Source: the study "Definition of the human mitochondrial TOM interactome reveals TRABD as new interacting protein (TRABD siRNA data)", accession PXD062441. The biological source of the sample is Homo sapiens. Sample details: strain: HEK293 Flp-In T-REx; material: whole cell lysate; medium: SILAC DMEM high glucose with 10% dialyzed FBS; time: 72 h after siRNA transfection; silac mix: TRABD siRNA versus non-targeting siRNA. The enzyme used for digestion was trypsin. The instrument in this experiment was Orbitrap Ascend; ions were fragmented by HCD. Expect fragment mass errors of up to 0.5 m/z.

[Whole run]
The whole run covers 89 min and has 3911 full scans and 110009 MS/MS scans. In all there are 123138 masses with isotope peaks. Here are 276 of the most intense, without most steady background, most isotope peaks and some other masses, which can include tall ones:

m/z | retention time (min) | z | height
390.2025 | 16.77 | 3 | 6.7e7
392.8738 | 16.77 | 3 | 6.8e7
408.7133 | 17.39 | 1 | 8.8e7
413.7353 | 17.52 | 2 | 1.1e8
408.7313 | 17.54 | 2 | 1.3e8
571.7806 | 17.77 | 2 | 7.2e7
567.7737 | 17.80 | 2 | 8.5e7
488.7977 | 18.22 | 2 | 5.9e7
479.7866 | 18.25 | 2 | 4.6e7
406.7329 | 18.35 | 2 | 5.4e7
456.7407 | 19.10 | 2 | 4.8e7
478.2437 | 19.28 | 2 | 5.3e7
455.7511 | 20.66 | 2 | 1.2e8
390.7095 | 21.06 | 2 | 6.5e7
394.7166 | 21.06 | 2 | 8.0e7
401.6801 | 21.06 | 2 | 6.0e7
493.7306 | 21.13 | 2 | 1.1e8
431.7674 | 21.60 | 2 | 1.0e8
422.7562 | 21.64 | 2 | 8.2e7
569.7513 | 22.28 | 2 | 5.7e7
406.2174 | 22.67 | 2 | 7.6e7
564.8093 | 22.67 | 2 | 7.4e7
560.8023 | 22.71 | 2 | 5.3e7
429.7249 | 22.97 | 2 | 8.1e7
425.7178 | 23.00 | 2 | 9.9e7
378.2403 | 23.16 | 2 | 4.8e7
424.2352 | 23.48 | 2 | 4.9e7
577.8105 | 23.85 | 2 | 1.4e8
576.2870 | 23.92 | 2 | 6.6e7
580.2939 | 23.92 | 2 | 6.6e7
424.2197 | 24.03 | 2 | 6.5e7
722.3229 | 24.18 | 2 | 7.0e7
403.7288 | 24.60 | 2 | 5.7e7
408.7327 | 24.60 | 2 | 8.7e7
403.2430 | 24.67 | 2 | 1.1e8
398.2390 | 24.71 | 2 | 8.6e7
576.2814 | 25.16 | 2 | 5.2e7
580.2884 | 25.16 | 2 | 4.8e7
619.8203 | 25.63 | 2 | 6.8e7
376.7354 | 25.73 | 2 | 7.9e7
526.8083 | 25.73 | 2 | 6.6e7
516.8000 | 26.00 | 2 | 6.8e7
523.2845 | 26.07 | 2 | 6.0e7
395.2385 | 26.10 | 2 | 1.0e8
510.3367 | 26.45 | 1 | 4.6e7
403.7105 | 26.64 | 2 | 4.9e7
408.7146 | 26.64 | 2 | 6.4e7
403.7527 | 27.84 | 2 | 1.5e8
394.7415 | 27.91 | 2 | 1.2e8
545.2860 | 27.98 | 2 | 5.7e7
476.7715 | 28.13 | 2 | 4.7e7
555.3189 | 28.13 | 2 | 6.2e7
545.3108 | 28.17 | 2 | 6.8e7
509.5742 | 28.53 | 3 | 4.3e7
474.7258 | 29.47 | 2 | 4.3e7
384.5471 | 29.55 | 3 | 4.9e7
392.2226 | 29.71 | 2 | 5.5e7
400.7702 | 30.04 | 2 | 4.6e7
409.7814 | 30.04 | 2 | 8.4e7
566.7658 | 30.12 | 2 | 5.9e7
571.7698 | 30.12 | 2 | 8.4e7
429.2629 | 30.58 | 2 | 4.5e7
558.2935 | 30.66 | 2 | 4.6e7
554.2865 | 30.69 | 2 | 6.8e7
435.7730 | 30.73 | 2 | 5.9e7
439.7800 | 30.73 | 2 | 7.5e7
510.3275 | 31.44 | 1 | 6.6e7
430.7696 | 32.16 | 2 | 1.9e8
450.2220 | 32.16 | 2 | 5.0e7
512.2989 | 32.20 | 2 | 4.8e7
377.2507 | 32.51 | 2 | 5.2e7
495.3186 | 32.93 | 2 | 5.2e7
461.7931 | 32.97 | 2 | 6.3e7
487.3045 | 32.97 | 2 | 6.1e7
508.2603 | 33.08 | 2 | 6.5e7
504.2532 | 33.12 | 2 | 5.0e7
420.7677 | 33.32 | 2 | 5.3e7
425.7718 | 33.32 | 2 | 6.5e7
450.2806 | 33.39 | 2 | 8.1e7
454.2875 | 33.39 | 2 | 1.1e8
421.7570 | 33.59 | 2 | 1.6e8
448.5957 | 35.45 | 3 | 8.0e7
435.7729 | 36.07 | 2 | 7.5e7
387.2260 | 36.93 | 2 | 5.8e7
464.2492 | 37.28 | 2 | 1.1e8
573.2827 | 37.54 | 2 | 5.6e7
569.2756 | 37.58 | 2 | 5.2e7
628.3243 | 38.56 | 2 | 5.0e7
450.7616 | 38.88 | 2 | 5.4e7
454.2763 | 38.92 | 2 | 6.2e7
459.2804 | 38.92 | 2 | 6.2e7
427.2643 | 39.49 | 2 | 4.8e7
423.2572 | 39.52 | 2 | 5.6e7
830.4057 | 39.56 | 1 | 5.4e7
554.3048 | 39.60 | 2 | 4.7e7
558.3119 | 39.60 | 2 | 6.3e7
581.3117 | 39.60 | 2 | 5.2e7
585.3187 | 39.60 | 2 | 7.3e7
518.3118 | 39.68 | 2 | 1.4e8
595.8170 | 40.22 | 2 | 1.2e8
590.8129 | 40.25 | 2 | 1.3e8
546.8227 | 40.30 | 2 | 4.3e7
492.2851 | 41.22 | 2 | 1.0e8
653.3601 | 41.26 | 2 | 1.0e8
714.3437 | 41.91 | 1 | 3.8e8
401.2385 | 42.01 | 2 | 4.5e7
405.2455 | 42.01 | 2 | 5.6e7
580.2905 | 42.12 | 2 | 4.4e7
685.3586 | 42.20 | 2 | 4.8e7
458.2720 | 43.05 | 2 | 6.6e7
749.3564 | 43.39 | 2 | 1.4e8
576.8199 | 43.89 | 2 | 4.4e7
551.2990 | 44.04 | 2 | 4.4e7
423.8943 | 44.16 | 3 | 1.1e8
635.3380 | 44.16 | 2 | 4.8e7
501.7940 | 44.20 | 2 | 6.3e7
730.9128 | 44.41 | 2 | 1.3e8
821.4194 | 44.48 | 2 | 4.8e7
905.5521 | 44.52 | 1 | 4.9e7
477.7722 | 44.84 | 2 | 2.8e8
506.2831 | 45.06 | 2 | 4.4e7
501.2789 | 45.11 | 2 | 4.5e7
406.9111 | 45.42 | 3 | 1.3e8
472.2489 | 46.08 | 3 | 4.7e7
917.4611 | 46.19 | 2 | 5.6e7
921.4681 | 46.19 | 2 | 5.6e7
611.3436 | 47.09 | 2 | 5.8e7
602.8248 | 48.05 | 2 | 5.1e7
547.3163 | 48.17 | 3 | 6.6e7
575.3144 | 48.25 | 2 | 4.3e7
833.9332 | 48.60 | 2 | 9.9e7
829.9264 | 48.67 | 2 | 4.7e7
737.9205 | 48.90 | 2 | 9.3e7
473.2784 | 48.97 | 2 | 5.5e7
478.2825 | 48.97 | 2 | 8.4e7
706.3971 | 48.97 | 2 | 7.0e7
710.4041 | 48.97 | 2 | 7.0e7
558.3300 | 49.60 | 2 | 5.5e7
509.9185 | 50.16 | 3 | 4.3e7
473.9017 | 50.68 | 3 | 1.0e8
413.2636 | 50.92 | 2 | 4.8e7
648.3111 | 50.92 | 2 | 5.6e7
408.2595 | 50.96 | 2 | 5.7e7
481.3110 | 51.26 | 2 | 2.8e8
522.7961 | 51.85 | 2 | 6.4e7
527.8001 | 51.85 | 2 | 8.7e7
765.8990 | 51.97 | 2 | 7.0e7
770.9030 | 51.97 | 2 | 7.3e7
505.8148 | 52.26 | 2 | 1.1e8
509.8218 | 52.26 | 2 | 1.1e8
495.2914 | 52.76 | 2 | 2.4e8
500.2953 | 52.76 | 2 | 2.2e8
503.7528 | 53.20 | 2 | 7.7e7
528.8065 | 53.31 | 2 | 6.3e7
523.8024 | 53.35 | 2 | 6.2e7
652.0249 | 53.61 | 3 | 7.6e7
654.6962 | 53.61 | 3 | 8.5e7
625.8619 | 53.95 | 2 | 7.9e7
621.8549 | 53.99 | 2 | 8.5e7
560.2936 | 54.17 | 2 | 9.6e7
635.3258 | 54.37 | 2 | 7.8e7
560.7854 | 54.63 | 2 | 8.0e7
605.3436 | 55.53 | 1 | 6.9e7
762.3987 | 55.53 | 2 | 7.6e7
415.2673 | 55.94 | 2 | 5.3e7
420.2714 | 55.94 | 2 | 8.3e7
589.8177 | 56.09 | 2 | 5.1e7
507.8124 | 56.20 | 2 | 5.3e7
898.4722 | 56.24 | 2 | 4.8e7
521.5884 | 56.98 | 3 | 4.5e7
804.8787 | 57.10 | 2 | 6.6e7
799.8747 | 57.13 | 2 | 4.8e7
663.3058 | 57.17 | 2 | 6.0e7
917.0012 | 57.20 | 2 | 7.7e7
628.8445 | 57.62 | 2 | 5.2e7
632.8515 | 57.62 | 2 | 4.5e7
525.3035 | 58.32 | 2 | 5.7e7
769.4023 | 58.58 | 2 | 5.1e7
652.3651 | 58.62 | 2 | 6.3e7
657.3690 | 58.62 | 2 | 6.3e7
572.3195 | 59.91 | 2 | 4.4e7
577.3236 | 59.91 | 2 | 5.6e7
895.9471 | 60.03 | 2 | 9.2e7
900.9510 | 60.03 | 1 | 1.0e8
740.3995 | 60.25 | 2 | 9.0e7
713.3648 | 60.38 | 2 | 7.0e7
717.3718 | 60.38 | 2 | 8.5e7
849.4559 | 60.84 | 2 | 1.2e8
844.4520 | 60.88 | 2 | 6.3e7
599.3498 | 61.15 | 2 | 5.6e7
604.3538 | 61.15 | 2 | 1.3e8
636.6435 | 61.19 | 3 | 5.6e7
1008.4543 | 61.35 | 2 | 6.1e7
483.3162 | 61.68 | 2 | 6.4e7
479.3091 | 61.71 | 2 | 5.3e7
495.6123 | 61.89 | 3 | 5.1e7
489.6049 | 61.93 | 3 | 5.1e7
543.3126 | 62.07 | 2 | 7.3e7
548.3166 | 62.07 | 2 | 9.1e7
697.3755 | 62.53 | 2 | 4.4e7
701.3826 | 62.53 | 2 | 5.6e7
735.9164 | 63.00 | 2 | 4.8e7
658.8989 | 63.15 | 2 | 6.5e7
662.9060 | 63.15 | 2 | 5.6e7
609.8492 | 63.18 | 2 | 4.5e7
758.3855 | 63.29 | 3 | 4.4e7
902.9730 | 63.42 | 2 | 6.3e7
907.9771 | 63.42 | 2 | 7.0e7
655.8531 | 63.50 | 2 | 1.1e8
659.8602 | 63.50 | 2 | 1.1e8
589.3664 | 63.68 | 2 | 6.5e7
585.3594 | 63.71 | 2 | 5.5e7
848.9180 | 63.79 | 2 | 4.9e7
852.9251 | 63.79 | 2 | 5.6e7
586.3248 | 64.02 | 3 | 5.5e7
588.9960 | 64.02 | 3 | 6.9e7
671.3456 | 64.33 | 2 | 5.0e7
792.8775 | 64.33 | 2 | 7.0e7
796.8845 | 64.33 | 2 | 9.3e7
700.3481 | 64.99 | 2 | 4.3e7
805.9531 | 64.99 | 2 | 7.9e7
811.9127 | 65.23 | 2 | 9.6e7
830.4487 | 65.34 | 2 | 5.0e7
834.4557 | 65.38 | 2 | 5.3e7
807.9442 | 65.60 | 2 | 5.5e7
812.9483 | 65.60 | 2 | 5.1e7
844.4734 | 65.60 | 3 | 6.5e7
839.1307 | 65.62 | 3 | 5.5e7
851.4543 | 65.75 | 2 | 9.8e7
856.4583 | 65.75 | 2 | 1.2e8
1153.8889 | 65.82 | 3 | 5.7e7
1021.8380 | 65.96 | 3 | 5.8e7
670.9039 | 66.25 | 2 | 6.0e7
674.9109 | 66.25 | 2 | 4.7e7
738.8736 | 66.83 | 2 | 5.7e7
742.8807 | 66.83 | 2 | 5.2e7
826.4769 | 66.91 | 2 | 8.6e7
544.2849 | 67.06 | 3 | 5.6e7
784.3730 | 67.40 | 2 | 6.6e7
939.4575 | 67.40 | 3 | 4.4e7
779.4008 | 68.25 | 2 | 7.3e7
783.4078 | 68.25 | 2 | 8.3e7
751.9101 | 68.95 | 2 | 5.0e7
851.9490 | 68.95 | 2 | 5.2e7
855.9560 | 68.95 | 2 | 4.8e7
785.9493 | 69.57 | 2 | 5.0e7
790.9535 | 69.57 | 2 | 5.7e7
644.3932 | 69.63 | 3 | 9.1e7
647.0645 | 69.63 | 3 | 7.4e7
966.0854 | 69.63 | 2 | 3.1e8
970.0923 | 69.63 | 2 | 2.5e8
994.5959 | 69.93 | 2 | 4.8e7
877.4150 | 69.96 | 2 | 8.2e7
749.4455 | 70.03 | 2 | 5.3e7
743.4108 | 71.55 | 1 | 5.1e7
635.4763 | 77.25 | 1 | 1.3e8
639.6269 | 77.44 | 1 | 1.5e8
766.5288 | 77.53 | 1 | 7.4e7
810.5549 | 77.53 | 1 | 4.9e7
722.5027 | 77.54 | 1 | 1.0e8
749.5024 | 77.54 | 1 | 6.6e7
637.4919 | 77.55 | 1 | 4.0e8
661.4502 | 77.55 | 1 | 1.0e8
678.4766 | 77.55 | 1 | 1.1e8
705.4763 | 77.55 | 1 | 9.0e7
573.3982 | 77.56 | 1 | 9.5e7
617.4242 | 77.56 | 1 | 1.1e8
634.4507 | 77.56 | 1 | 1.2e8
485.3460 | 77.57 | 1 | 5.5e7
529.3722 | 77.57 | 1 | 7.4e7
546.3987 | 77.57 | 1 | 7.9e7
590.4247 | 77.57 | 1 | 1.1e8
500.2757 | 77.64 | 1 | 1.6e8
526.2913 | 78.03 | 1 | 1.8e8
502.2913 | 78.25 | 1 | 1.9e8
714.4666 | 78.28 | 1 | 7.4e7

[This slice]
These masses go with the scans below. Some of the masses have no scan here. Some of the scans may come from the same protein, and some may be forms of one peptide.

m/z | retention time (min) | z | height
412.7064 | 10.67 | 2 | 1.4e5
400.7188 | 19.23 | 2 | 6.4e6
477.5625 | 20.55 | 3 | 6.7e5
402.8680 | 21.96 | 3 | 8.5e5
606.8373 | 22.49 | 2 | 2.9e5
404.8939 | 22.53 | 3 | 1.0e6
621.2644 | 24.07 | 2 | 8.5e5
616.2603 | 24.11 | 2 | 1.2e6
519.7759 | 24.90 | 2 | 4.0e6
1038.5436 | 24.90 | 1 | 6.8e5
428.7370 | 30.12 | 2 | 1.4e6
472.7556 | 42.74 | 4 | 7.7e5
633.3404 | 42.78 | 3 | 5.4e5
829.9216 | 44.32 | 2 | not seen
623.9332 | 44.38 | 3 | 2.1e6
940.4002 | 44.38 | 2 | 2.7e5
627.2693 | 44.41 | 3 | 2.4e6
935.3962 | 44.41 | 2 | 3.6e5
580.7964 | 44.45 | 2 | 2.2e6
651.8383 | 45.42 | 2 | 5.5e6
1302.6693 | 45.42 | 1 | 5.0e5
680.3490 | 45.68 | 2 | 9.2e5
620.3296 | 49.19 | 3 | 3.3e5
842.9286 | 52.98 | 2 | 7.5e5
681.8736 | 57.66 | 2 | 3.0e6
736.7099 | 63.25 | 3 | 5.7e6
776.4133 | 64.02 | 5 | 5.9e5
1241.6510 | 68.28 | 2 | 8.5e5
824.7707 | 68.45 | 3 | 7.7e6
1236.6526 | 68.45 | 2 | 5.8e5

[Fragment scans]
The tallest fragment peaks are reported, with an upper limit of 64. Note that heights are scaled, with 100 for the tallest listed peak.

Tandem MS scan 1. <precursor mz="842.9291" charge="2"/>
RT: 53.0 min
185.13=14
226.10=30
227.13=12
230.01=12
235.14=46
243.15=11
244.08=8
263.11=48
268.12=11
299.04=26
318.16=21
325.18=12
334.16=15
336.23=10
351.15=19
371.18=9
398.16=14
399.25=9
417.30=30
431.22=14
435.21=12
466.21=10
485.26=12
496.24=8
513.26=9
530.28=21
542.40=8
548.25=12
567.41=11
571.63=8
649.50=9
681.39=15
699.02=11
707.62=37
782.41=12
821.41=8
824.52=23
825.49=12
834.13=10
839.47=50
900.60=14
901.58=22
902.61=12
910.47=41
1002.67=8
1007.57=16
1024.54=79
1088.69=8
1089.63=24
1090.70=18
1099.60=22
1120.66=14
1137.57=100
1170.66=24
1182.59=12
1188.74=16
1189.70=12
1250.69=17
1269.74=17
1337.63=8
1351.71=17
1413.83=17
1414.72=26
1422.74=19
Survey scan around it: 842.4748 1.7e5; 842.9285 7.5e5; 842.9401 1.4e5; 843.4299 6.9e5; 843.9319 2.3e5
Ion assignments: 351.15 = y3+ +GFK, 466.21 = y4+ +D, 567.41 = y5+ +T, 681.39 = y6+ +N, 782.41 = y7+ +T, 839.47 = y8+ +G, 910.47 = y9+ +A, 1024.54 = y10+ +N, 1137.57 = y11+ +L, 1250.69 = y12+ +I, 1351.71 = y13+ +T, 1422.74 = y14+ +A, 263.11 = b2+ +VY, 334.16 = b3+ +A, 435.21 = b4+ +T, 548.25 = b5+ +I, 821.41 = y8-H2O+, 417.30 = b4-H2O+, 530.28 = b5-H2O+, 235.14 = a2+, 834.13 = p-H2O++
Call: VYATILNAGTNTDGFK 99%
From: Fatty acid synthase (FASN, P49327)

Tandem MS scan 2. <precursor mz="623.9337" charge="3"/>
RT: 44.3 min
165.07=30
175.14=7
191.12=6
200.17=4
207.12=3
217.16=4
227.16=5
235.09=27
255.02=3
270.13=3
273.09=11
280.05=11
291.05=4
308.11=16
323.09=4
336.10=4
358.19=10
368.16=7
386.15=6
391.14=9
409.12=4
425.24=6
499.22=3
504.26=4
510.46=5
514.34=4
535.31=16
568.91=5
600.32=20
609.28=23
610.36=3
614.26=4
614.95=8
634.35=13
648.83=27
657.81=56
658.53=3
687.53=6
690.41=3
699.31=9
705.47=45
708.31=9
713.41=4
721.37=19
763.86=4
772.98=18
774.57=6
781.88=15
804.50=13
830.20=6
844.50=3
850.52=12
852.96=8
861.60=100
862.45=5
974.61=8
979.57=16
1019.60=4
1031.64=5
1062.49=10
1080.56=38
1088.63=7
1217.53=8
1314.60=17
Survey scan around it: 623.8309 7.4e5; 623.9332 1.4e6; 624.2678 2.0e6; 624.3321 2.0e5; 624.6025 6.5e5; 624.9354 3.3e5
Ion assignments: 175.14 = y1+ +R, 391.14 = y3+ +SE, 504.26 = y4+ +L, 721.37 = y6+ +GC(+57.02), 850.52 = y7+ +E, 979.57 = y8+ +E, 1080.56 = y9+ +T, 1217.53 = y10+ +H, 609.28 = y10++, 1314.60 = y11+ +P, 657.81 = y11++, 708.31 = y12++ +T, 781.88 = y13++ +F, 861.60 = y14++ +C(+57.02), 308.11 = b2+ +FC(+57.02), 1062.49 = y9-H2O+, 600.32 = y10-H2O++, 648.83 = y11-H2O++, 699.31 = y12-H2O++, 772.98 = y13-H2O++, 852.96 = y14-H2O++
Call: FC(+57.02)FTPHTEEGC(+57.02)LSER 99%
From: Fatty acid synthase (FASN, P49327)

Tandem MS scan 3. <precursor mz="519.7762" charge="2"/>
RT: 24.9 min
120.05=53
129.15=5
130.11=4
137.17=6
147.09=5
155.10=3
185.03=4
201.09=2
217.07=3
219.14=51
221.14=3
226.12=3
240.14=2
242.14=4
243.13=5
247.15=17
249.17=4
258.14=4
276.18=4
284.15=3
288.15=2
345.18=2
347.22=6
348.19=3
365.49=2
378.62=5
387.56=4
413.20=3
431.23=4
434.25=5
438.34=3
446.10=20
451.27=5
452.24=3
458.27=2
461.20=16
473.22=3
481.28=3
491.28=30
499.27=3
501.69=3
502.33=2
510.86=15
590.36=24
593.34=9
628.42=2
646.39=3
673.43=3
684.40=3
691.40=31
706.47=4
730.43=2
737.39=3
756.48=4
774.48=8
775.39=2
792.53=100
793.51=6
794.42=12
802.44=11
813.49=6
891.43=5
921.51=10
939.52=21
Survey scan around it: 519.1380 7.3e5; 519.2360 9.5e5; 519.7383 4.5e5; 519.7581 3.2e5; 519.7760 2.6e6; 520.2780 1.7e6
Ion assignments: 147.09 = y1+ +K, 276.18 = y2+ +E, 347.22 = y3+ +A, 434.25 = y4+ +S, 491.28 = y5+ +G, 590.36 = y6+ +V, 691.40 = y7+ +T, 792.53 = y8+ +T, 939.52 = y9+ +F, 247.15 = b2+ +VF, 129.15 = y1-H2O+, 258.14 = y2-H2O+, 473.22 = y5-H2O+, 673.43 = y7-H2O+, 774.48 = y8-H2O+, 921.51 = y9-H2O+, 461.20 = y9-H2O++, 431.23 = b4-H2O+, 219.14 = a2+, 510.86 = p-H2O++, 120.05 = immonium F, 793.51 = y8+ isotope
Call: VFTTVGSAEK 99%
From: Fatty acid synthase (FASN, P49327)

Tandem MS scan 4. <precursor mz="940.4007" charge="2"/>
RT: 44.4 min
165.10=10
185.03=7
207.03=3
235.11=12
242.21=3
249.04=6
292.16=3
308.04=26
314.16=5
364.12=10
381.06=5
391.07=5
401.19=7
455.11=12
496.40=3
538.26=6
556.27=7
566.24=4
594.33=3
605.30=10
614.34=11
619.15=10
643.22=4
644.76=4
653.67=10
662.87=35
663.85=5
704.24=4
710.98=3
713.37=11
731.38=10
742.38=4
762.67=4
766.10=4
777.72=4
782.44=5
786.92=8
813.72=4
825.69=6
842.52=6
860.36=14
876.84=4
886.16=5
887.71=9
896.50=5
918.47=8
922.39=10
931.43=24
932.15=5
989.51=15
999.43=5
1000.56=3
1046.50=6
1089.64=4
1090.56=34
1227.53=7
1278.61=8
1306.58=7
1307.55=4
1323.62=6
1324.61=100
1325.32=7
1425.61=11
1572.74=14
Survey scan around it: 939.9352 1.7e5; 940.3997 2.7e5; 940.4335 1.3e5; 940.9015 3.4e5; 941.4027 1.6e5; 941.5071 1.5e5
Relative to scan 2, the neutral mass is about 10.01 Da heavier. Shared peaks include scan 2's b2+. Shifted by that mass: that scan's y1+ to 185.03, y3+ to 401.19, y6+ to 731.38, y7+ to 860.36, y8+ to 989.51.
Ion assignments: 185.03 = y1+ +R(+10.01), 314.16 = y2+ +E, 401.19 = y3+ +S, 731.38 = y6+ +GC(+57.02)L, 860.36 = y7+ +E, 989.51 = y8+ +E, 1090.56 = y9+ +T, 1227.53 = y10+ +H, 614.34 = y10++, 1324.61 = y11+ +P, 662.87 = y11++, 1425.61 = y12+ +T, 1572.74 = y13+ +F, 786.92 = y13++, 308.04 = b2+ +FC(+57.02), 455.11 = b3+ +F, 556.27 = b4+ +T, 496.40 = y4-H2O+, 842.52 = y7-H2O+, 605.30 = y10-H2O++, 1306.58 = y11-H2O+, 538.26 = b4-H2O+, 713.37 = y6-H2O+ or y12++, 931.43 = p-H2O++
Call: FC(+57.02)FTPHTEEGC(+57.02)LSER(+10.01) 99%
From: Fatty acid synthase (FASN, P49327)

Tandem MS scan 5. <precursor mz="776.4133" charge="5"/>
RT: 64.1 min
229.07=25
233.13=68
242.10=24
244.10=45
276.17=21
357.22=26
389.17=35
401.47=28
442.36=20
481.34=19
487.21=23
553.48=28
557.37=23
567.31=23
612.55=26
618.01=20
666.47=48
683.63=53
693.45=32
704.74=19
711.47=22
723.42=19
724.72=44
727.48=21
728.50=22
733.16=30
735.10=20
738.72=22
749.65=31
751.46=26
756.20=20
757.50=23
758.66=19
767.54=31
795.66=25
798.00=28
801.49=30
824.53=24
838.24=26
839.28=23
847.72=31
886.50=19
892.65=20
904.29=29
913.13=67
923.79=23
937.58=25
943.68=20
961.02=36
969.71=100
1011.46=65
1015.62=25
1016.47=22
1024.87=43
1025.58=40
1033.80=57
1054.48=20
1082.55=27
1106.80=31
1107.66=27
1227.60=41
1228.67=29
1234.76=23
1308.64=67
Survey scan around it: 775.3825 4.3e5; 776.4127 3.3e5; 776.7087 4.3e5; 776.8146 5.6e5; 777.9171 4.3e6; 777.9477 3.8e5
Ion assignments: 567.31 = y5+, 801.49 = y7+ +PH, 401.47 = y7++, 1234.76 = y12+, 618.01 = y12++, 666.47 = y13++ +P, 838.24 = y16++ +NTQ, 1082.55 = y20++, 943.68 = y27+++, 229.07 = b3+ +GGN, 357.22 = a5+, 886.50 = b10-NH3+ or y17++, 969.71 = y9+ or y18++
Call: GGNVGINSFGFGGSNVHIILR(+10.01)PNTQPPPAPAPHATLPR(+10.01) 90%
From: Fatty acid synthase (FASN, P49327)

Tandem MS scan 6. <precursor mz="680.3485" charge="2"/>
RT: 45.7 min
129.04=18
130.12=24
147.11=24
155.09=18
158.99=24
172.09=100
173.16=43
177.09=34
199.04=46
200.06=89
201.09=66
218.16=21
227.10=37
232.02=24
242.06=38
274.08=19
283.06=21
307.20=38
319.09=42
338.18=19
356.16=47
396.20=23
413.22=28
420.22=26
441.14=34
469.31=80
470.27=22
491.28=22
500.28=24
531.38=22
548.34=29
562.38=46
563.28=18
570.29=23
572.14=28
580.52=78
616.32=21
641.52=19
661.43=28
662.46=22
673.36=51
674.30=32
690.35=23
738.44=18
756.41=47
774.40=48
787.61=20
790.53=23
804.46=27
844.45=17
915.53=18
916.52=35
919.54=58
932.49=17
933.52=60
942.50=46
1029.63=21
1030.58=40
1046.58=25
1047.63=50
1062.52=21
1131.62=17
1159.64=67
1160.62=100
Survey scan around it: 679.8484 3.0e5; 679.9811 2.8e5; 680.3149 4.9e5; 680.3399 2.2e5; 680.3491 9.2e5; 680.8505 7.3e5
Ion assignments: 147.11 = y1+ +K, 307.20 = y2+ +C(+57.02), 420.22 = y3+ +L, 548.34 = y4+ +Q, 661.43 = y5+ +L, 790.53 = y6+ +E, 919.54 = y7+ +E, 1047.63 = y8+ +Q, 1160.62 = y9+ +L, 616.32 = y10++ +A, 129.04 = b1+ +(+57.02)-A, 200.06 = b2+ +A, 441.14 = b4+ +LQ, 570.29 = b5+ +E, 130.12 = y1-NH3+, 531.38 = y4-NH3+, 1029.63 = y8-H2O+, 172.09 = a2+, 413.22 = a4+
Call: (+57.02)-AALQEELQLC(+57.02)K 85%
From: Fatty acid synthase (FASN, P49327)

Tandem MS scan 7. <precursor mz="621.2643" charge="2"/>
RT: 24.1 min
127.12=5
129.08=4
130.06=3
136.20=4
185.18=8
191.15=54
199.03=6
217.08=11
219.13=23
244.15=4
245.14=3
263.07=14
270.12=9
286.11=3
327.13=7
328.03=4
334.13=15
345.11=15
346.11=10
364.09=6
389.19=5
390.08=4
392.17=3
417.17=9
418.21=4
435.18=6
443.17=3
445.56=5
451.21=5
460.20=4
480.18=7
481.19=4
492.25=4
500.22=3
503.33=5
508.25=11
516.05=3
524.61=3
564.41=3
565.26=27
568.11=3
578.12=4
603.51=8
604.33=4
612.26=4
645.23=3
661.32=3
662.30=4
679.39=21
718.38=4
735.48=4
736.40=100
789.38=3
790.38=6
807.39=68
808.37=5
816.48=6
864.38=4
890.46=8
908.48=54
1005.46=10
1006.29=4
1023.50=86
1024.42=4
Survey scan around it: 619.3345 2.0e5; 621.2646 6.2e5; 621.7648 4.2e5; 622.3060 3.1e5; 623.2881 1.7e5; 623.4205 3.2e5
Ion assignments: 185.18 = y1+ +R(+10.01), 345.11 = y2+ +C(+57.02), 508.25 = y3+ +Y, 565.26 = y4+ +G, 679.39 = y5+ +N, 736.40 = y6+ +G, 807.39 = y7+ +A, 908.48 = y8+ +T, 1023.50 = y9+ +D, 219.13 = b2+ +AF, 334.13 = b3+ +D, 435.18 = b4+ +T, 327.13 = y2-H2O+, 661.32 = y5-H2O+, 662.30 = y5-NH3+, 718.38 = y6-H2O+, 789.38 = y7-H2O+, 790.38 = y7-NH3+, 890.46 = y8-H2O+, 1005.46 = y9-H2O+, 417.17 = b4-H2O+, 191.15 = a2+, 612.26 = p-H2O++, 136.20 = immonium Y, 808.37 = y7+ isotope, 1006.29 = y9-H2O+ isotope, 1024.42 = y9+ isotope
Call: AFDTAGNGYC(+57.02)R(+10.01) 99%
From: Fatty acid synthase (FASN, P49327)

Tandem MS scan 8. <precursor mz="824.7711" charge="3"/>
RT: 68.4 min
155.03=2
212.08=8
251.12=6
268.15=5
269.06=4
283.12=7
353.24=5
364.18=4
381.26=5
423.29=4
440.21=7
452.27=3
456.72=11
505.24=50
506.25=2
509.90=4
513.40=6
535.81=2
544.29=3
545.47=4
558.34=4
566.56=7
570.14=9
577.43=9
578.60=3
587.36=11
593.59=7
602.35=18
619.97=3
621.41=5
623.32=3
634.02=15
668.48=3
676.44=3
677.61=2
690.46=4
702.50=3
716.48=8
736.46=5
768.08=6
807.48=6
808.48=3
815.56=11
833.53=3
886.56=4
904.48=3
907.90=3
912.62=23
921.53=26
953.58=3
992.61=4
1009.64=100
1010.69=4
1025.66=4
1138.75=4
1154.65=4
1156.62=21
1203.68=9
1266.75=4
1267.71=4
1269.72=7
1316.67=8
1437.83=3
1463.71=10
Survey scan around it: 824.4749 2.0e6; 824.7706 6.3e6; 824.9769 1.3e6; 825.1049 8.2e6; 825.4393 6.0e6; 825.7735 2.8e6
Ion assignments: 440.21 = y4+, 587.36 = y5+ +F, 716.48 = y6+ +E, 815.56 = y7+ +V, 912.62 = y8+ +P, 456.72 = y8++, 1009.64 = y9+ +P, 505.24 = y9++, 1156.62 = y10+ +F, 1269.72 = y11+ +L, 833.53 = y15++, 251.12 = b2+ +LH, 364.18 = b3+ +L, 621.41 = b6+ +SGI, 736.46 = b7+ +D, 807.48 = b8+ +A, 921.53 = b9+ +N, 509.90 = b10++ +P, 1203.68 = b12+ +NA, 602.35 = b12++, 1316.67 = b13+ +L, 1463.71 = b14+ +F, 992.61 = y9-NH3+, 1437.83 = y13-NH3+, 904.48 = b9-NH3+, 808.48 = b8+ isotope, 1010.69 = y9+ isotope
Call: LHLSGIDANPNALFPPVEFPAPR 99%
From: Fatty acid synthase (FASN, P49327)

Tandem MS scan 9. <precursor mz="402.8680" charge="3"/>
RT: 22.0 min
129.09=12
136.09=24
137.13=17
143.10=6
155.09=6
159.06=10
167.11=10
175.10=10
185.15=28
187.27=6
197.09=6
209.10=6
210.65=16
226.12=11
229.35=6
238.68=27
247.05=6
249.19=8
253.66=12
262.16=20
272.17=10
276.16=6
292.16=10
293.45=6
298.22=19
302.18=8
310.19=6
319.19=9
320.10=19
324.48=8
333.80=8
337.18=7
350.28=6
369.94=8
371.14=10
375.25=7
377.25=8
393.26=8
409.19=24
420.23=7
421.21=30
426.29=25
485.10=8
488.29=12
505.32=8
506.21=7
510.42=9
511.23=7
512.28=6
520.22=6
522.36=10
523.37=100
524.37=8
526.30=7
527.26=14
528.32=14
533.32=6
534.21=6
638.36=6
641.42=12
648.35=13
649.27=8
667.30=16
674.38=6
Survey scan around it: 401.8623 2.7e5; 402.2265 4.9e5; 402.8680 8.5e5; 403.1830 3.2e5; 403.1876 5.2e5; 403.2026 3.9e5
Ion assignments: 185.15 = y1+ +R(+10.01), 298.22 = y2+ +L, 426.29 = y3+ +Q, 523.37 = y4+ +P, 638.36 = y5+ +D, 337.18 = b3+ +QAH, 167.11 = y1-H2O+, 505.32 = y4-H2O+, 319.19 = b3-H2O+, 420.23 = b4-H2O+, 421.21 = b4-NH3+, 320.10 = b3-NH3+ or y5++, 524.37 = y4+ isotope
Call: QAHTMDPQLR(+10.01) 99%
From: Fatty acid synthase (FASN, P49327)

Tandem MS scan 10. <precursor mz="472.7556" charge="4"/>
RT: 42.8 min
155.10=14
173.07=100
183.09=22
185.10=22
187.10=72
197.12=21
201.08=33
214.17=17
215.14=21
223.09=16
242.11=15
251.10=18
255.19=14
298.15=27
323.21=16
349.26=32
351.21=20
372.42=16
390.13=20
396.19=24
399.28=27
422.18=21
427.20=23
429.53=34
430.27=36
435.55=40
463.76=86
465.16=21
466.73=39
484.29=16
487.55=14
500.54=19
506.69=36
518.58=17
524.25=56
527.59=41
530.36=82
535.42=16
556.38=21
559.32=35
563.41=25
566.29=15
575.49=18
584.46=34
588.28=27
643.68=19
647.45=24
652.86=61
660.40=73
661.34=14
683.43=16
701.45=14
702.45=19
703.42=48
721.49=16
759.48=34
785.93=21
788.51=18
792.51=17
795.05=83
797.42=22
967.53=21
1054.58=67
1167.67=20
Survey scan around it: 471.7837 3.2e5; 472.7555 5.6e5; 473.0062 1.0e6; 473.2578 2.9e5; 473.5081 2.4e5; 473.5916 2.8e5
Ion assignments: 430.27 = y4+, 559.32 = y5+ +E, 660.40 = y6+ +T, 797.42 = y7+ +H, 399.28 = y7++, 967.53 = y9+ +GL, 484.29 = y9++, 1054.58 = y10+ +S, 527.59 = y10++, 1167.67 = y11+ +I, 652.86 = y12++ +H, 702.45 = y13++ +V, 759.48 = y15++ +GG, 506.69 = y15+++, 795.05 = y16++ +A, 530.36 = y16+++, 563.41 = y17+++ +V, 201.08 = b2+ +VT, 721.49 = b8+, 255.19 = y2-NH3+, 575.49 = y11-H2O++, 785.93 = y16-H2O++, 183.09 = b2-H2O+, 703.42 = b8-H2O+, 173.07 = a2+, 556.38 = a7+, 566.29 = b7-H2O+ or b18-H2O+++, 584.46 = y11++ or b7+, 661.34 = y6+ isotope
Call: VTVAGGVHISGLHTESAPR 99%
From: Fatty acid synthase (FASN, P49327)

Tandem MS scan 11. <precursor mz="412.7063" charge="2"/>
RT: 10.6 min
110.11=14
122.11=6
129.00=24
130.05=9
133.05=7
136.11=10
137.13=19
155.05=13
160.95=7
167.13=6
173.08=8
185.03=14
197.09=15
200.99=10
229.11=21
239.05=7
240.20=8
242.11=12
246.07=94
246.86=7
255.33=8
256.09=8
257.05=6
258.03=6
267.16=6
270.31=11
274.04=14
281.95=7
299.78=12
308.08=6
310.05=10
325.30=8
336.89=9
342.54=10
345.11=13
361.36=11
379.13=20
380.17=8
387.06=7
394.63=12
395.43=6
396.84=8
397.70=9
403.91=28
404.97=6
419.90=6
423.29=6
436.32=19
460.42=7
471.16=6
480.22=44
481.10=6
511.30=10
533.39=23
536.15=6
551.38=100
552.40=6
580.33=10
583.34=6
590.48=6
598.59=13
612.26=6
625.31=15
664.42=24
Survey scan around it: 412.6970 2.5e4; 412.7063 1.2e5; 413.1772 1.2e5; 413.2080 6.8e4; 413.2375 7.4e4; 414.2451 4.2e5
Ion assignments: 185.03 = y1+ +R(+10.01), 242.11 = y2+ +G, 379.13 = y3+ +H, 480.22 = y4+ +T, 551.38 = y5+ +A, 664.42 = y6+ +L, 274.04 = b2+ +C(+57.02)L, 345.11 = b3+ +A, 583.34 = b5+ +TH, 167.13 = y1-H2O+, 256.09 = b2-H2O+, 133.05 = a1+, 246.07 = a2+, 612.26 = a6+, 403.91 = p-H2O++, 110.11 = immonium H, 481.10 = y4+ isotope, 552.40 = y5+ isotope
Call: C(+57.02)LATHGR(+10.01) 99%
From: Fatty acid synthase (FASN, P49327)

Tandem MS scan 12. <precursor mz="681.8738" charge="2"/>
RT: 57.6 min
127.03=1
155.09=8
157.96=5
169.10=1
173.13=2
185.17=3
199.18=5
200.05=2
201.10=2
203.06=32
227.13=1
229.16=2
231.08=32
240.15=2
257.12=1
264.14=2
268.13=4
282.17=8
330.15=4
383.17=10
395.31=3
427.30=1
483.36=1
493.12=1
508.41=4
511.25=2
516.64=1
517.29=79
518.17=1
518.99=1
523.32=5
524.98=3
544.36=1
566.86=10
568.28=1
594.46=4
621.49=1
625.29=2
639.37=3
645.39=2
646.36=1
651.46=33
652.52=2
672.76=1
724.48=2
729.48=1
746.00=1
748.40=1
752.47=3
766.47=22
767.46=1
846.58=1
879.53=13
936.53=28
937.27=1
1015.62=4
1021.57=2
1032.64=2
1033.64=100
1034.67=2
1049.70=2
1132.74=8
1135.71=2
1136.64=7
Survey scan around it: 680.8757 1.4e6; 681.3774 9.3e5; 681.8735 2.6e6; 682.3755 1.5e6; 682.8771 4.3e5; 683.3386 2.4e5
Ion assignments: 185.17 = y1+ +R(+10.01), 282.17 = y2+ +P, 395.31 = y3+ +I, 523.32 = y4+ +Q, 594.46 = y5+ +A, 651.46 = y6+ +G, 766.47 = y7+ +D, 879.53 = y8+ +L, 936.53 = y9+ +G, 1033.64 = y10+ +P, 517.29 = y10++, 1132.74 = y11+ +V, 566.86 = y11++, 231.08 = b2+ +MV, 330.15 = b3+ +V, 264.14 = y2-H2O+, 1015.62 = y10-H2O+, 508.41 = y10-H2O++, 203.06 = a2+, 652.52 = y6+ isotope, 767.46 = y7+ isotope, 1034.67 = y10+ isotope
Call: MVVPGLDGAQIPR(+10.01) 99%
From: Fatty acid synthase (FASN, P49327)

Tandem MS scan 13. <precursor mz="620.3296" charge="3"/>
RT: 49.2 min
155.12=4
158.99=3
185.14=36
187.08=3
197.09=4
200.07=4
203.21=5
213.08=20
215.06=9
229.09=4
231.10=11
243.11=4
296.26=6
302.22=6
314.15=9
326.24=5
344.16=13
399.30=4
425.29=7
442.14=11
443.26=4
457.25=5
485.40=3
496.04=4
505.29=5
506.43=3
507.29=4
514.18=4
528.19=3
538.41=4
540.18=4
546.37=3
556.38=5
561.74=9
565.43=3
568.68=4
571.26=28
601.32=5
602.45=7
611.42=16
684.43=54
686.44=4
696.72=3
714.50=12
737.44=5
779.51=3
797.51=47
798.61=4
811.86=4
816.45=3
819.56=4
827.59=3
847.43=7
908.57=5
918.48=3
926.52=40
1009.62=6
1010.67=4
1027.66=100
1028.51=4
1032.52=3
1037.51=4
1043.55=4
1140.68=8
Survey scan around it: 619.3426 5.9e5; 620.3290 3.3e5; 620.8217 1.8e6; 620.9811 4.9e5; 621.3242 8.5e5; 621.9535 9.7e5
Ion assignments: 155.12 = y1+ +K(+8.01), 302.22 = y2+ +F, 847.43 = y8+, 918.48 = y9+ +A, 1032.52 = y10+ +N, 797.51 = y15++, 215.06 = b3++ +R(+10.01)VY, 601.32 = b5+ +AT, 714.50 = b6+ +I, 827.59 = b7+ +L, 779.51 = b15++, 457.25 = y4-NH3+, 684.43 = b13-H2O++
Call: R(+10.01)VYATILNAGTNTDGFK(+8.01) 98%
From: Fatty acid synthase (FASN, P49327)

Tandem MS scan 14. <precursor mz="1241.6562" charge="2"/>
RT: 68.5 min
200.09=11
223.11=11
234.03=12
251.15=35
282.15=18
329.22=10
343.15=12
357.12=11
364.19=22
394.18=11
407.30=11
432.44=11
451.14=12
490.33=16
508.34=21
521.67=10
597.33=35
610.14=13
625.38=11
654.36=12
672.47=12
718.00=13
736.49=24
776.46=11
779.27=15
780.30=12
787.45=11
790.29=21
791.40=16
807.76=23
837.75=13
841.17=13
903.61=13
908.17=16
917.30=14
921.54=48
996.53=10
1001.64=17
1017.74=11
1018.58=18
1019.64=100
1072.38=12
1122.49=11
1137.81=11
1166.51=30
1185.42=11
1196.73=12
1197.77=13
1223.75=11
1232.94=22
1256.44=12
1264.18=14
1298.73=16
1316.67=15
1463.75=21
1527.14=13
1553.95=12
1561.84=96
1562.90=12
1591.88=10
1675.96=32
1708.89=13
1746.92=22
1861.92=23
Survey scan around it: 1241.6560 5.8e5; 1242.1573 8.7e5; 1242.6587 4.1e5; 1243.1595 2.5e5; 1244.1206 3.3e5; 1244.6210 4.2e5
Against scan 8, this peptide measures about 10.01 Da heavier. Recurring here: that scan's b2+, b3+, b7+, b9+, b13+ and b14+. Shifted by that mass: that scan's y5+ to 597.33, y9+ to 1019.64, y10+ to 1166.51.
Ion assignments: 282.15 = y2+ +PR(+10.01), 597.33 = y5+ +FPA, 1019.64 = y9+, 1166.51 = y10+ +F, 1561.84 = y14+, 1675.96 = y15+ +N, 1746.92 = y16+ +A, 1861.92 = y17+ +D, 1185.42 = y22++, 251.15 = b2+ +LH, 364.19 = b3+ +L, 451.14 = b4+ +S, 508.34 = b5+ +G, 736.49 = b7+ +ID, 921.54 = b9+ +AN, 1018.58 = b10+ +P, 1316.67 = b13+ +NAL, 1463.75 = b14+ +F, 490.33 = b5-H2O+, 903.61 = b9-H2O+, 1298.73 = b13-H2O+, 223.11 = a2+, 1001.64 = y9-H2O+ or b10-NH3+, 1232.94 = p-H2O++, 1562.90 = y14+ isotope
Call: LHLSGIDANPNALFPPVEFPAPR(+10.01) 99%
From: Fatty acid synthase (FASN, P49327)

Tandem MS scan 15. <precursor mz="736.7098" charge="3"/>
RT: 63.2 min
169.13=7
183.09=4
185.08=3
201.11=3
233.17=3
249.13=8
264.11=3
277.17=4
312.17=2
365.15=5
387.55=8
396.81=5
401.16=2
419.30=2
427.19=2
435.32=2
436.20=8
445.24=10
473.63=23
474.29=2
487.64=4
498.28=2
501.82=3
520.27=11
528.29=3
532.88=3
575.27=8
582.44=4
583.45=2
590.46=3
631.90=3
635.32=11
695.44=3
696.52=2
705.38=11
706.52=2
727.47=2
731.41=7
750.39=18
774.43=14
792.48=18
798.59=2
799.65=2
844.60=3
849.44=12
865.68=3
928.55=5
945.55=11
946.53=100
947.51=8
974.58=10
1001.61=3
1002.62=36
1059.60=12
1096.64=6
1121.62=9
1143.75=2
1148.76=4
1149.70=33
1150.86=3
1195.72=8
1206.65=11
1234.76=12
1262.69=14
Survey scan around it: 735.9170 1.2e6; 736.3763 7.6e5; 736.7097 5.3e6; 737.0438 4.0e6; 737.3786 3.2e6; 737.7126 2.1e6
Ion assignments: 185.08 = y1+ +R(+10.01), 419.30 = y3+ +SF, 520.27 = y4+ +T, 635.32 = y5+ +D, 750.39 = y6+ +D, 849.44 = y7+ +V, 946.53 = y8+ +P, 473.63 = y8++, 1059.60 = y9+ +L, 1206.65 = y10+ +F, 264.11 = b2+ +R(+10.01)P, 365.15 = b3+ +T, 590.46 = b5+ +PQ, 705.38 = b6+ +D, 792.48 = b7+ +S, 396.81 = b7++, 1002.62 = b9+ +PI, 501.82 = b9++, 1149.70 = b10+ +F, 575.27 = b10++, 1262.69 = b11+ +L, 631.90 = b11++, 928.55 = y8-H2O+, 774.43 = b7-H2O+, 974.58 = a9+, 1121.62 = a10+, 1234.76 = a11+, 445.24 = b8++ or b4-NH3+, 706.52 = b6+ isotope, 947.51 = y8+ isotope, 1150.86 = b10+ isotope
Call: R(+10.01)PTPQDSPIFLPVDDTSFR(+10.01) 99%
From: Fatty acid synthase (FASN, P49327)

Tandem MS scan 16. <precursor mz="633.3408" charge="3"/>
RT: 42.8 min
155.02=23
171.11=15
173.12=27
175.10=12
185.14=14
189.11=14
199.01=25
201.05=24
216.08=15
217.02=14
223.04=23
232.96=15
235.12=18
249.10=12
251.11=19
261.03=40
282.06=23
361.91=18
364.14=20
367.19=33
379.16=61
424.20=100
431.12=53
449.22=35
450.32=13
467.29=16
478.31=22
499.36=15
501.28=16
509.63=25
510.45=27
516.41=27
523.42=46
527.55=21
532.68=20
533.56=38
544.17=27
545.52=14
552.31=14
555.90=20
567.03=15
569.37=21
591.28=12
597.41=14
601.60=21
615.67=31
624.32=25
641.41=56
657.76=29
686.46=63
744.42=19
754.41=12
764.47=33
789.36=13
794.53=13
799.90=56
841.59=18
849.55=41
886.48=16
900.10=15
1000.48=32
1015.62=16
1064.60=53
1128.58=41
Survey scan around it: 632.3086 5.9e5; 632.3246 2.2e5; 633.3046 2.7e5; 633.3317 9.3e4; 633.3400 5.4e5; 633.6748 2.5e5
Against scan 10, this peptide measures about 10.01 Da heavier. Shared peaks include that scan's b2+. Shifted by that mass, divided by the ion's charge: scan 10's y5+ to 569.37, y10+ to 1064.60, y10++ to 532.68, y12++ to 657.76, y15++ to 764.47.
Ion assignments: 185.14 = y1+ +R(+10.01), 282.06 = y2+ +P, 569.37 = y5+ +ESA, 1064.60 = y10+, 532.68 = y10++, 657.76 = y12++ +HI, 764.47 = y15++ +GGV, 799.90 = y16++ +A, 849.55 = y17++ +V, 900.10 = y18++ +T, 201.05 = b2+ +VT, 552.31 = y5-NH3+, 789.36 = y7-H2O+, 467.29 = b6-H2O+, 173.12 = a2+
Call: VTVAGGVHISGLHTESAPR(+10.01) 99%
From: Fatty acid synthase (FASN, P49327)

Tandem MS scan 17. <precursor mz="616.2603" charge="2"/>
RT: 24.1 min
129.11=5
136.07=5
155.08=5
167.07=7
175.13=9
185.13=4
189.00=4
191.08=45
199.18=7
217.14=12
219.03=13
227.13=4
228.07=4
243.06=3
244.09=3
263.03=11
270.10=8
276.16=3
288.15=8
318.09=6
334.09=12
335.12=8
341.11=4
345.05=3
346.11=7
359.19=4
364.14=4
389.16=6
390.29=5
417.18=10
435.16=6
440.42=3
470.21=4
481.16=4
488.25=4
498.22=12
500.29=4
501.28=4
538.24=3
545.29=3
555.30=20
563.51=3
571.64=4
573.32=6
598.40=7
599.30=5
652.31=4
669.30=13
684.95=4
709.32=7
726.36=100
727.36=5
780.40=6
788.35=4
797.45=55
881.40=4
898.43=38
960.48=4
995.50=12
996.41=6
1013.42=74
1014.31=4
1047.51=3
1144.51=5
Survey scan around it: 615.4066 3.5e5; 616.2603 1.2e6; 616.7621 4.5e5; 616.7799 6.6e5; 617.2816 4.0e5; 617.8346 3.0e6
Relative to scan 7, this peptide measures about 10.01 Da lighter. The peaks in common include that scan's b2+, b3+ and b4+. Moved by the same mass: scan 7's y1+ to 175.13, y3+ to 498.22, y4+ to 555.30, y5+ to 669.30, y6+ to 726.36.
Ion assignments: 175.13 = y1+ +R, 498.22 = y3+ +YC(+57.02), 555.30 = y4+ +G, 669.30 = y5+ +N, 726.36 = y6+ +G, 797.45 = y7+ +A, 898.43 = y8+ +T, 1013.42 = y9+ +D, 219.03 = b2+ +AF, 334.09 = b3+ +D, 435.16 = b4+ +T, 318.09 = y2-NH3+, 481.16 = y3-NH3+, 538.24 = y4-NH3+, 652.31 = y5-NH3+, 709.32 = y6-NH3+, 780.40 = y7-NH3+, 881.40 = y8-NH3+, 995.50 = y9-H2O+, 417.18 = b4-H2O+, 488.25 = b5-H2O+, 545.29 = b6-H2O+, 191.08 = a2+, 136.07 = immonium Y, 727.36 = y6+ isotope, 1014.31 = y9+ isotope
Call: AFDTAGNGYC(+57.02)R 99%
From: Fatty acid synthase (FASN, P49327)

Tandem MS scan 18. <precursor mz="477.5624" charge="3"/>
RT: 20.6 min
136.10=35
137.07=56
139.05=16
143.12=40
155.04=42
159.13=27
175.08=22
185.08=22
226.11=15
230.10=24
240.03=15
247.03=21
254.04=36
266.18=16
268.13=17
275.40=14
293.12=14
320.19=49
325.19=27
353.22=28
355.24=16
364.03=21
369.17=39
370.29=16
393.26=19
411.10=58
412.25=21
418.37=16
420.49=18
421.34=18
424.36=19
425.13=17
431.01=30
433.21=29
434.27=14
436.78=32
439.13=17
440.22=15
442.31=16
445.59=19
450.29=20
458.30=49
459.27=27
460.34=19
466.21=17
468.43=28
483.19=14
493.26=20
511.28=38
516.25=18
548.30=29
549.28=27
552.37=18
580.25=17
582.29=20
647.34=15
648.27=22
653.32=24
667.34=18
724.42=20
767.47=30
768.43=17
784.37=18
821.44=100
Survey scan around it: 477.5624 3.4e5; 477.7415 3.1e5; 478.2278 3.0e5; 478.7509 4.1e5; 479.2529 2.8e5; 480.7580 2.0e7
Ion assignments: 155.04 = y1+ +K(+8.01), 493.26 = y4+ +HNS, 653.32 = y5+ +C(+57.02), 724.42 = y6+ +A, 821.44 = y7+ +P, 411.10 = y7++, 355.24 = b3+ +C(+57.02)PP, 511.28 = b5+ +GV, 137.07 = y1-H2O+, 230.10 = a2+
Call: C(+57.02)PPGVVPAC(+57.02)HNSK(+8.01) 99%
From: Fatty acid synthase (FASN, P49327)

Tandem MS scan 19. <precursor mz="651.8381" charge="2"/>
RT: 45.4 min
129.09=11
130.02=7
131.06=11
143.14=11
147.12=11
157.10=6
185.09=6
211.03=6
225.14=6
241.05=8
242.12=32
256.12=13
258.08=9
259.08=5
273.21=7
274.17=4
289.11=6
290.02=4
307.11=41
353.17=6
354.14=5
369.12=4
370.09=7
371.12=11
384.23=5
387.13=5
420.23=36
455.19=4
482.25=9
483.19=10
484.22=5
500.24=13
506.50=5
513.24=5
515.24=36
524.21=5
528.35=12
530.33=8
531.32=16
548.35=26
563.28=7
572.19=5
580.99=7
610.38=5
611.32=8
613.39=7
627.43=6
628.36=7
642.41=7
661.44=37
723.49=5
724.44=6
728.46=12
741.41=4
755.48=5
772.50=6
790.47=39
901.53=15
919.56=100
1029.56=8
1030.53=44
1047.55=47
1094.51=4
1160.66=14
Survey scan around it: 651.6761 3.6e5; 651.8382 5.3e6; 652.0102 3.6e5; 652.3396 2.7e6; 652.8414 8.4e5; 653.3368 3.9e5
Against scan 6, the neutral mass is about 57.02 Da lighter. Shared peaks include scan 6's y2+, y3+, y4+, y5+, y6+, y7+, y8+ and y9+. Shifted by that mass: that scan's b2+ to 143.14, b4+ to 384.23, b5+ to 513.24.
Ion assignments: 147.12 = y1+ +K, 307.11 = y2+ +C(+57.02), 420.23 = y3+ +L, 548.35 = y4+ +Q, 661.44 = y5+ +L, 790.47 = y6+ +E, 919.56 = y7+ +E, 1047.55 = y8+ +Q, 1160.66 = y9+ +L, 580.99 = y9++, 143.14 = b2+ +AA, 256.12 = b3+ +L, 384.23 = b4+ +Q, 513.24 = b5+ +E, 642.41 = b6+ +E, 755.48 = b7+ +L, 129.09 = y1-H2O+, 289.11 = y2-H2O+, 530.33 = y4-H2O+, 531.32 = y4-NH3+, 772.50 = y6-H2O+, 901.53 = y7-H2O+, 1029.56 = y8-H2O+, 1030.53 = y8-NH3+
Call: AALQEELQLC(+57.02)K 99%
From: Fatty acid synthase (FASN, P49327)

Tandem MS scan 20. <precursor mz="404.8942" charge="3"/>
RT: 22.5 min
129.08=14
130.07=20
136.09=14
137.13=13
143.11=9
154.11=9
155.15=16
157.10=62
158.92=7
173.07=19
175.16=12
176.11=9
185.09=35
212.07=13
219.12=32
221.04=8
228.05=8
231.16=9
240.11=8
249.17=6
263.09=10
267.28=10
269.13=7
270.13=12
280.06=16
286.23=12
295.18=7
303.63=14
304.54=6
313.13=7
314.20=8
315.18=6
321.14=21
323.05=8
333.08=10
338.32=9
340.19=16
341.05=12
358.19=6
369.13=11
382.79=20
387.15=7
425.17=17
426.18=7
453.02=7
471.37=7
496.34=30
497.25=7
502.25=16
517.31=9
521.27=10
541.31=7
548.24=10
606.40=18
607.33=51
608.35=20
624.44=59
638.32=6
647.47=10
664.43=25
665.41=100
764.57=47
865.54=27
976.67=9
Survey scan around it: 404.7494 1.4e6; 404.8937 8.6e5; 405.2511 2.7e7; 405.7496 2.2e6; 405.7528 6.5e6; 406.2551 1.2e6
Against scan 3, the neutral mass is about 174.12 Da heavier. Moved by the same mass: scan 3's y1+ to 321.14 (y2+ here), y3+ to 521.27 (y4+ here), y5+ to 665.41 (y6+ here), y6+ to 764.57 (y7+ here), y7+ to 865.54 (y8+ here).
Ion assignments: 185.09 = y1+ +R(+10.01), 321.14 = y2+ +K(+8.01), 521.27 = y4+ +AE, 665.41 = y6+ +GS, 333.08 = y6++, 764.57 = y7+ +V, 865.54 = y8+ +T, 323.05 = y9+++ +T, 548.24 = b5+, 219.12 = a2+
Call: VFTTVGSAEK(+8.01)R(+10.01) 99%
From: Fatty acid synthase (FASN, P49327)

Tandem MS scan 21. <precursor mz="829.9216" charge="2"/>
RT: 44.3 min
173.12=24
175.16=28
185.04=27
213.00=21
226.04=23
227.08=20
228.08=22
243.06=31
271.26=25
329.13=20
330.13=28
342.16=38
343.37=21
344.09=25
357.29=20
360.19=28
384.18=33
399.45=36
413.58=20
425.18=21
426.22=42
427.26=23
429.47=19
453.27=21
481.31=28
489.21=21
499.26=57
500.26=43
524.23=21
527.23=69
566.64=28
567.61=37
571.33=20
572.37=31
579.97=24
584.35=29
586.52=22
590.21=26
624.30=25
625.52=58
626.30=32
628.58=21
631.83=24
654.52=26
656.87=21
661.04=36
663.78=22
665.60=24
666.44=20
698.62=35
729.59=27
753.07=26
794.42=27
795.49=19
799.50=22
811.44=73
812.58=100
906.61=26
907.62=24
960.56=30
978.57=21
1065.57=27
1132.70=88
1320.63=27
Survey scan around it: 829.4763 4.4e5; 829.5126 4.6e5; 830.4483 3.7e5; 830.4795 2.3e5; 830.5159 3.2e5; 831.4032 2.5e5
Ion assignments: 226.04 = y2+ +AK(+8.01), 481.31 = y5+ +AAL, 906.61 = y10+, 1132.70 = y12+ +PE, 729.59 = y15++ +MGH, 527.23 = b5+, 624.30 = b6+ +P, 1065.57 = b11+, 625.52 = b13++ +LA, 1320.63 = b14+ +A, 661.04 = b14++, 185.04 = b2-NH3+, 499.26 = a5+, 753.07 = b7+ or b16++
Call: SNMGHPEPASGLAALAK(+8.01) 99%
From: Fatty acid synthase (FASN, P49327)

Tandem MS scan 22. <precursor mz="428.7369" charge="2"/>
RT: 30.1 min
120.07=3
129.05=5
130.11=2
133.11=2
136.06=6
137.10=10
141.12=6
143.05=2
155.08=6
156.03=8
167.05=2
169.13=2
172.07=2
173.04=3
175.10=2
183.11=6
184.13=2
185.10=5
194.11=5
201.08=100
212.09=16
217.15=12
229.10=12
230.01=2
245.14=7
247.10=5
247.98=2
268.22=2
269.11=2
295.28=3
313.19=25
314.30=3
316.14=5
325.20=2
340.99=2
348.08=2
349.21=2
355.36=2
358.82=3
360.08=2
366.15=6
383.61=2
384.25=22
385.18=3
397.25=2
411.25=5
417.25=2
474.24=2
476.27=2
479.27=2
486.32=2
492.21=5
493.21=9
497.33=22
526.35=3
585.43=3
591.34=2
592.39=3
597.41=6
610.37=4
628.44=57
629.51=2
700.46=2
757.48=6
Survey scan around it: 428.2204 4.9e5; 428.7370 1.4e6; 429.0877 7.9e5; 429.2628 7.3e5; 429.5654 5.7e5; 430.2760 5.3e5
Ion assignments: 155.08 = y1+ +K(+8.01), 212.09 = y2+ +G, 313.19 = y3+ +T, 384.25 = y4+ +A, 497.33 = y5+ +L, 628.44 = y6+ +M, 229.10 = b2+ +DI, 137.10 = y1-H2O+, 194.11 = y2-H2O+, 295.28 = y3-H2O+, 366.15 = y4-H2O+, 479.27 = y5-H2O+, 610.37 = y6-H2O+, 526.35 = b5-H2O+, 201.08 = a2+, 385.18 = y4+ isotope, 629.51 = y6+ isotope
Call: DIMLATGK(+8.01) 99%
From: Fatty acid synthase (FASN, P49327)

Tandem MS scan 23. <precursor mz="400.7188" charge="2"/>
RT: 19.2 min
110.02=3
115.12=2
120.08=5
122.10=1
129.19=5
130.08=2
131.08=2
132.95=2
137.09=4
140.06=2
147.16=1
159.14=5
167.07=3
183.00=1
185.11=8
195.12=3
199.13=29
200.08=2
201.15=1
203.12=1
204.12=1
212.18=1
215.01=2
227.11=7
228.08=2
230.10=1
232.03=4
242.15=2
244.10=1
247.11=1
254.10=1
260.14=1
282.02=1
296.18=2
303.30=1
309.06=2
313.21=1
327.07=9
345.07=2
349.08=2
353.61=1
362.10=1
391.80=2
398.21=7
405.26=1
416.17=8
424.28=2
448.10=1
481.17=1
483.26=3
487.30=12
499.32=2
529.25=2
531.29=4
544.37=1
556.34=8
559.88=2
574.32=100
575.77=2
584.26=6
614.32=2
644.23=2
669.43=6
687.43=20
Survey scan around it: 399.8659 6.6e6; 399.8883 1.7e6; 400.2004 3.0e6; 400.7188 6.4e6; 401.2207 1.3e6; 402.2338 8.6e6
Ion assignments: 185.11 = y1+ +R(+10.01), 416.17 = y3+ +AC(+57.02), 487.30 = y4+ +A, 574.32 = y5+ +S, 687.43 = y6+ +L, 227.11 = b2+ +LL, 167.07 = y1-H2O+, 327.07 = y2-H2O+, 398.21 = y3-H2O+, 556.34 = y5-H2O+, 669.43 = y6-H2O+, 199.13 = a2+
Call: LLSAAC(+57.02)R(+10.01) 99%
From: Fatty acid synthase (FASN, P49327) (or a close relative)

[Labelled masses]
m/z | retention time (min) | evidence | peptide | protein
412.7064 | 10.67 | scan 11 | C(+57.02)LATHGR(+10.01) | FASN
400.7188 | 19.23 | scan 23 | LLSAAC(+57.02)R(+10.01) | FASN (or a close relative)
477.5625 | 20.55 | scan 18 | C(+57.02)PPGVVPAC(+57.02)HNSK(+8.01) | FASN
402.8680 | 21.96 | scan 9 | QAHTMDPQLR(+10.01) | FASN
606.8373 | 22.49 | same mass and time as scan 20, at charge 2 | VFTTVGSAEK(+8.01)R(+10.01) | FASN
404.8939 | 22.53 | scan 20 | VFTTVGSAEK(+8.01)R(+10.01) | FASN
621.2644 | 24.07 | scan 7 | AFDTAGNGYC(+57.02)R(+10.01) | FASN
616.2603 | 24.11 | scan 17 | AFDTAGNGYC(+57.02)R | FASN
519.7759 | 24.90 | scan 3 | VFTTVGSAEK | FASN
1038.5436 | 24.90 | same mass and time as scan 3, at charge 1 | VFTTVGSAEK | FASN
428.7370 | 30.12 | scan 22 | DIMLATGK(+8.01) | FASN
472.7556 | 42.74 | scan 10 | VTVAGGVHISGLHTESAPR | FASN
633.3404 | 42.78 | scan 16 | VTVAGGVHISGLHTESAPR(+10.01) | FASN
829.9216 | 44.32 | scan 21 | SNMGHPEPASGLAALAK(+8.01) | FASN
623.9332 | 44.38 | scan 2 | FC(+57.02)FTPHTEEGC(+57.02)LSER | FASN
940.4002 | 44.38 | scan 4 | FC(+57.02)FTPHTEEGC(+57.02)LSER(+10.01) | FASN
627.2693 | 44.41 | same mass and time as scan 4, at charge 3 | FC(+57.02)FTPHTEEGC(+57.02)LSER(+10.01) | FASN
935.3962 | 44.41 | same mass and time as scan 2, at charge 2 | FC(+57.02)FTPHTEEGC(+57.02)LSER | FASN
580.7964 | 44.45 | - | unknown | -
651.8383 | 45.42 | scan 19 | AALQEELQLC(+57.02)K | FASN
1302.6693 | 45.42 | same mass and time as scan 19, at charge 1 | AALQEELQLC(+57.02)K | FASN
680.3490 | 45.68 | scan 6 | (+57.02)-AALQEELQLC(+57.02)K | FASN
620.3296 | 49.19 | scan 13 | R(+10.01)VYATILNAGTNTDGFK(+8.01) | FASN
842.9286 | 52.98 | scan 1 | VYATILNAGTNTDGFK | FASN
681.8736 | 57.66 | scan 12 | MVVPGLDGAQIPR(+10.01) | FASN
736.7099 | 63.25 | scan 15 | R(+10.01)PTPQDSPIFLPVDDTSFR(+10.01) | FASN
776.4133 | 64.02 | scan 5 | GGNVGINSFGFGGSNVHIILR(+10.01)PNTQPPPAPAPHATLPR(+10.01) | FASN
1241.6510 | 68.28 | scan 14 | LHLSGIDANPNALFPPVEFPAPR(+10.01) | FASN
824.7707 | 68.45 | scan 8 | LHLSGIDANPNALFPPVEFPAPR | FASN
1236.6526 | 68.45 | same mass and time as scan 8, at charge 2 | LHLSGIDANPNALFPPVEFPAPR | FASN

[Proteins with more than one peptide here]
- Scans 1, 2, 3, 4, 5, 6, 7, 8, 9, 10, 11, 12, 13, 14, 15, 16, 17, 18, 19, 20, 21, 22 and 23: 18 peptides of Fatty acid synthase (FASN, P49327). These scans cover residues 71-80, 214-224, 241-257, 327-343, 385-422, 634-646, 803-825, 1086-1104, 1117-1142, 1159-1171, 1181-1187, 1405-1423, 1575-1582, 1695-1705 and 1759-1765 of its 2511 residues. 1 of the peptides could also come from a close relative.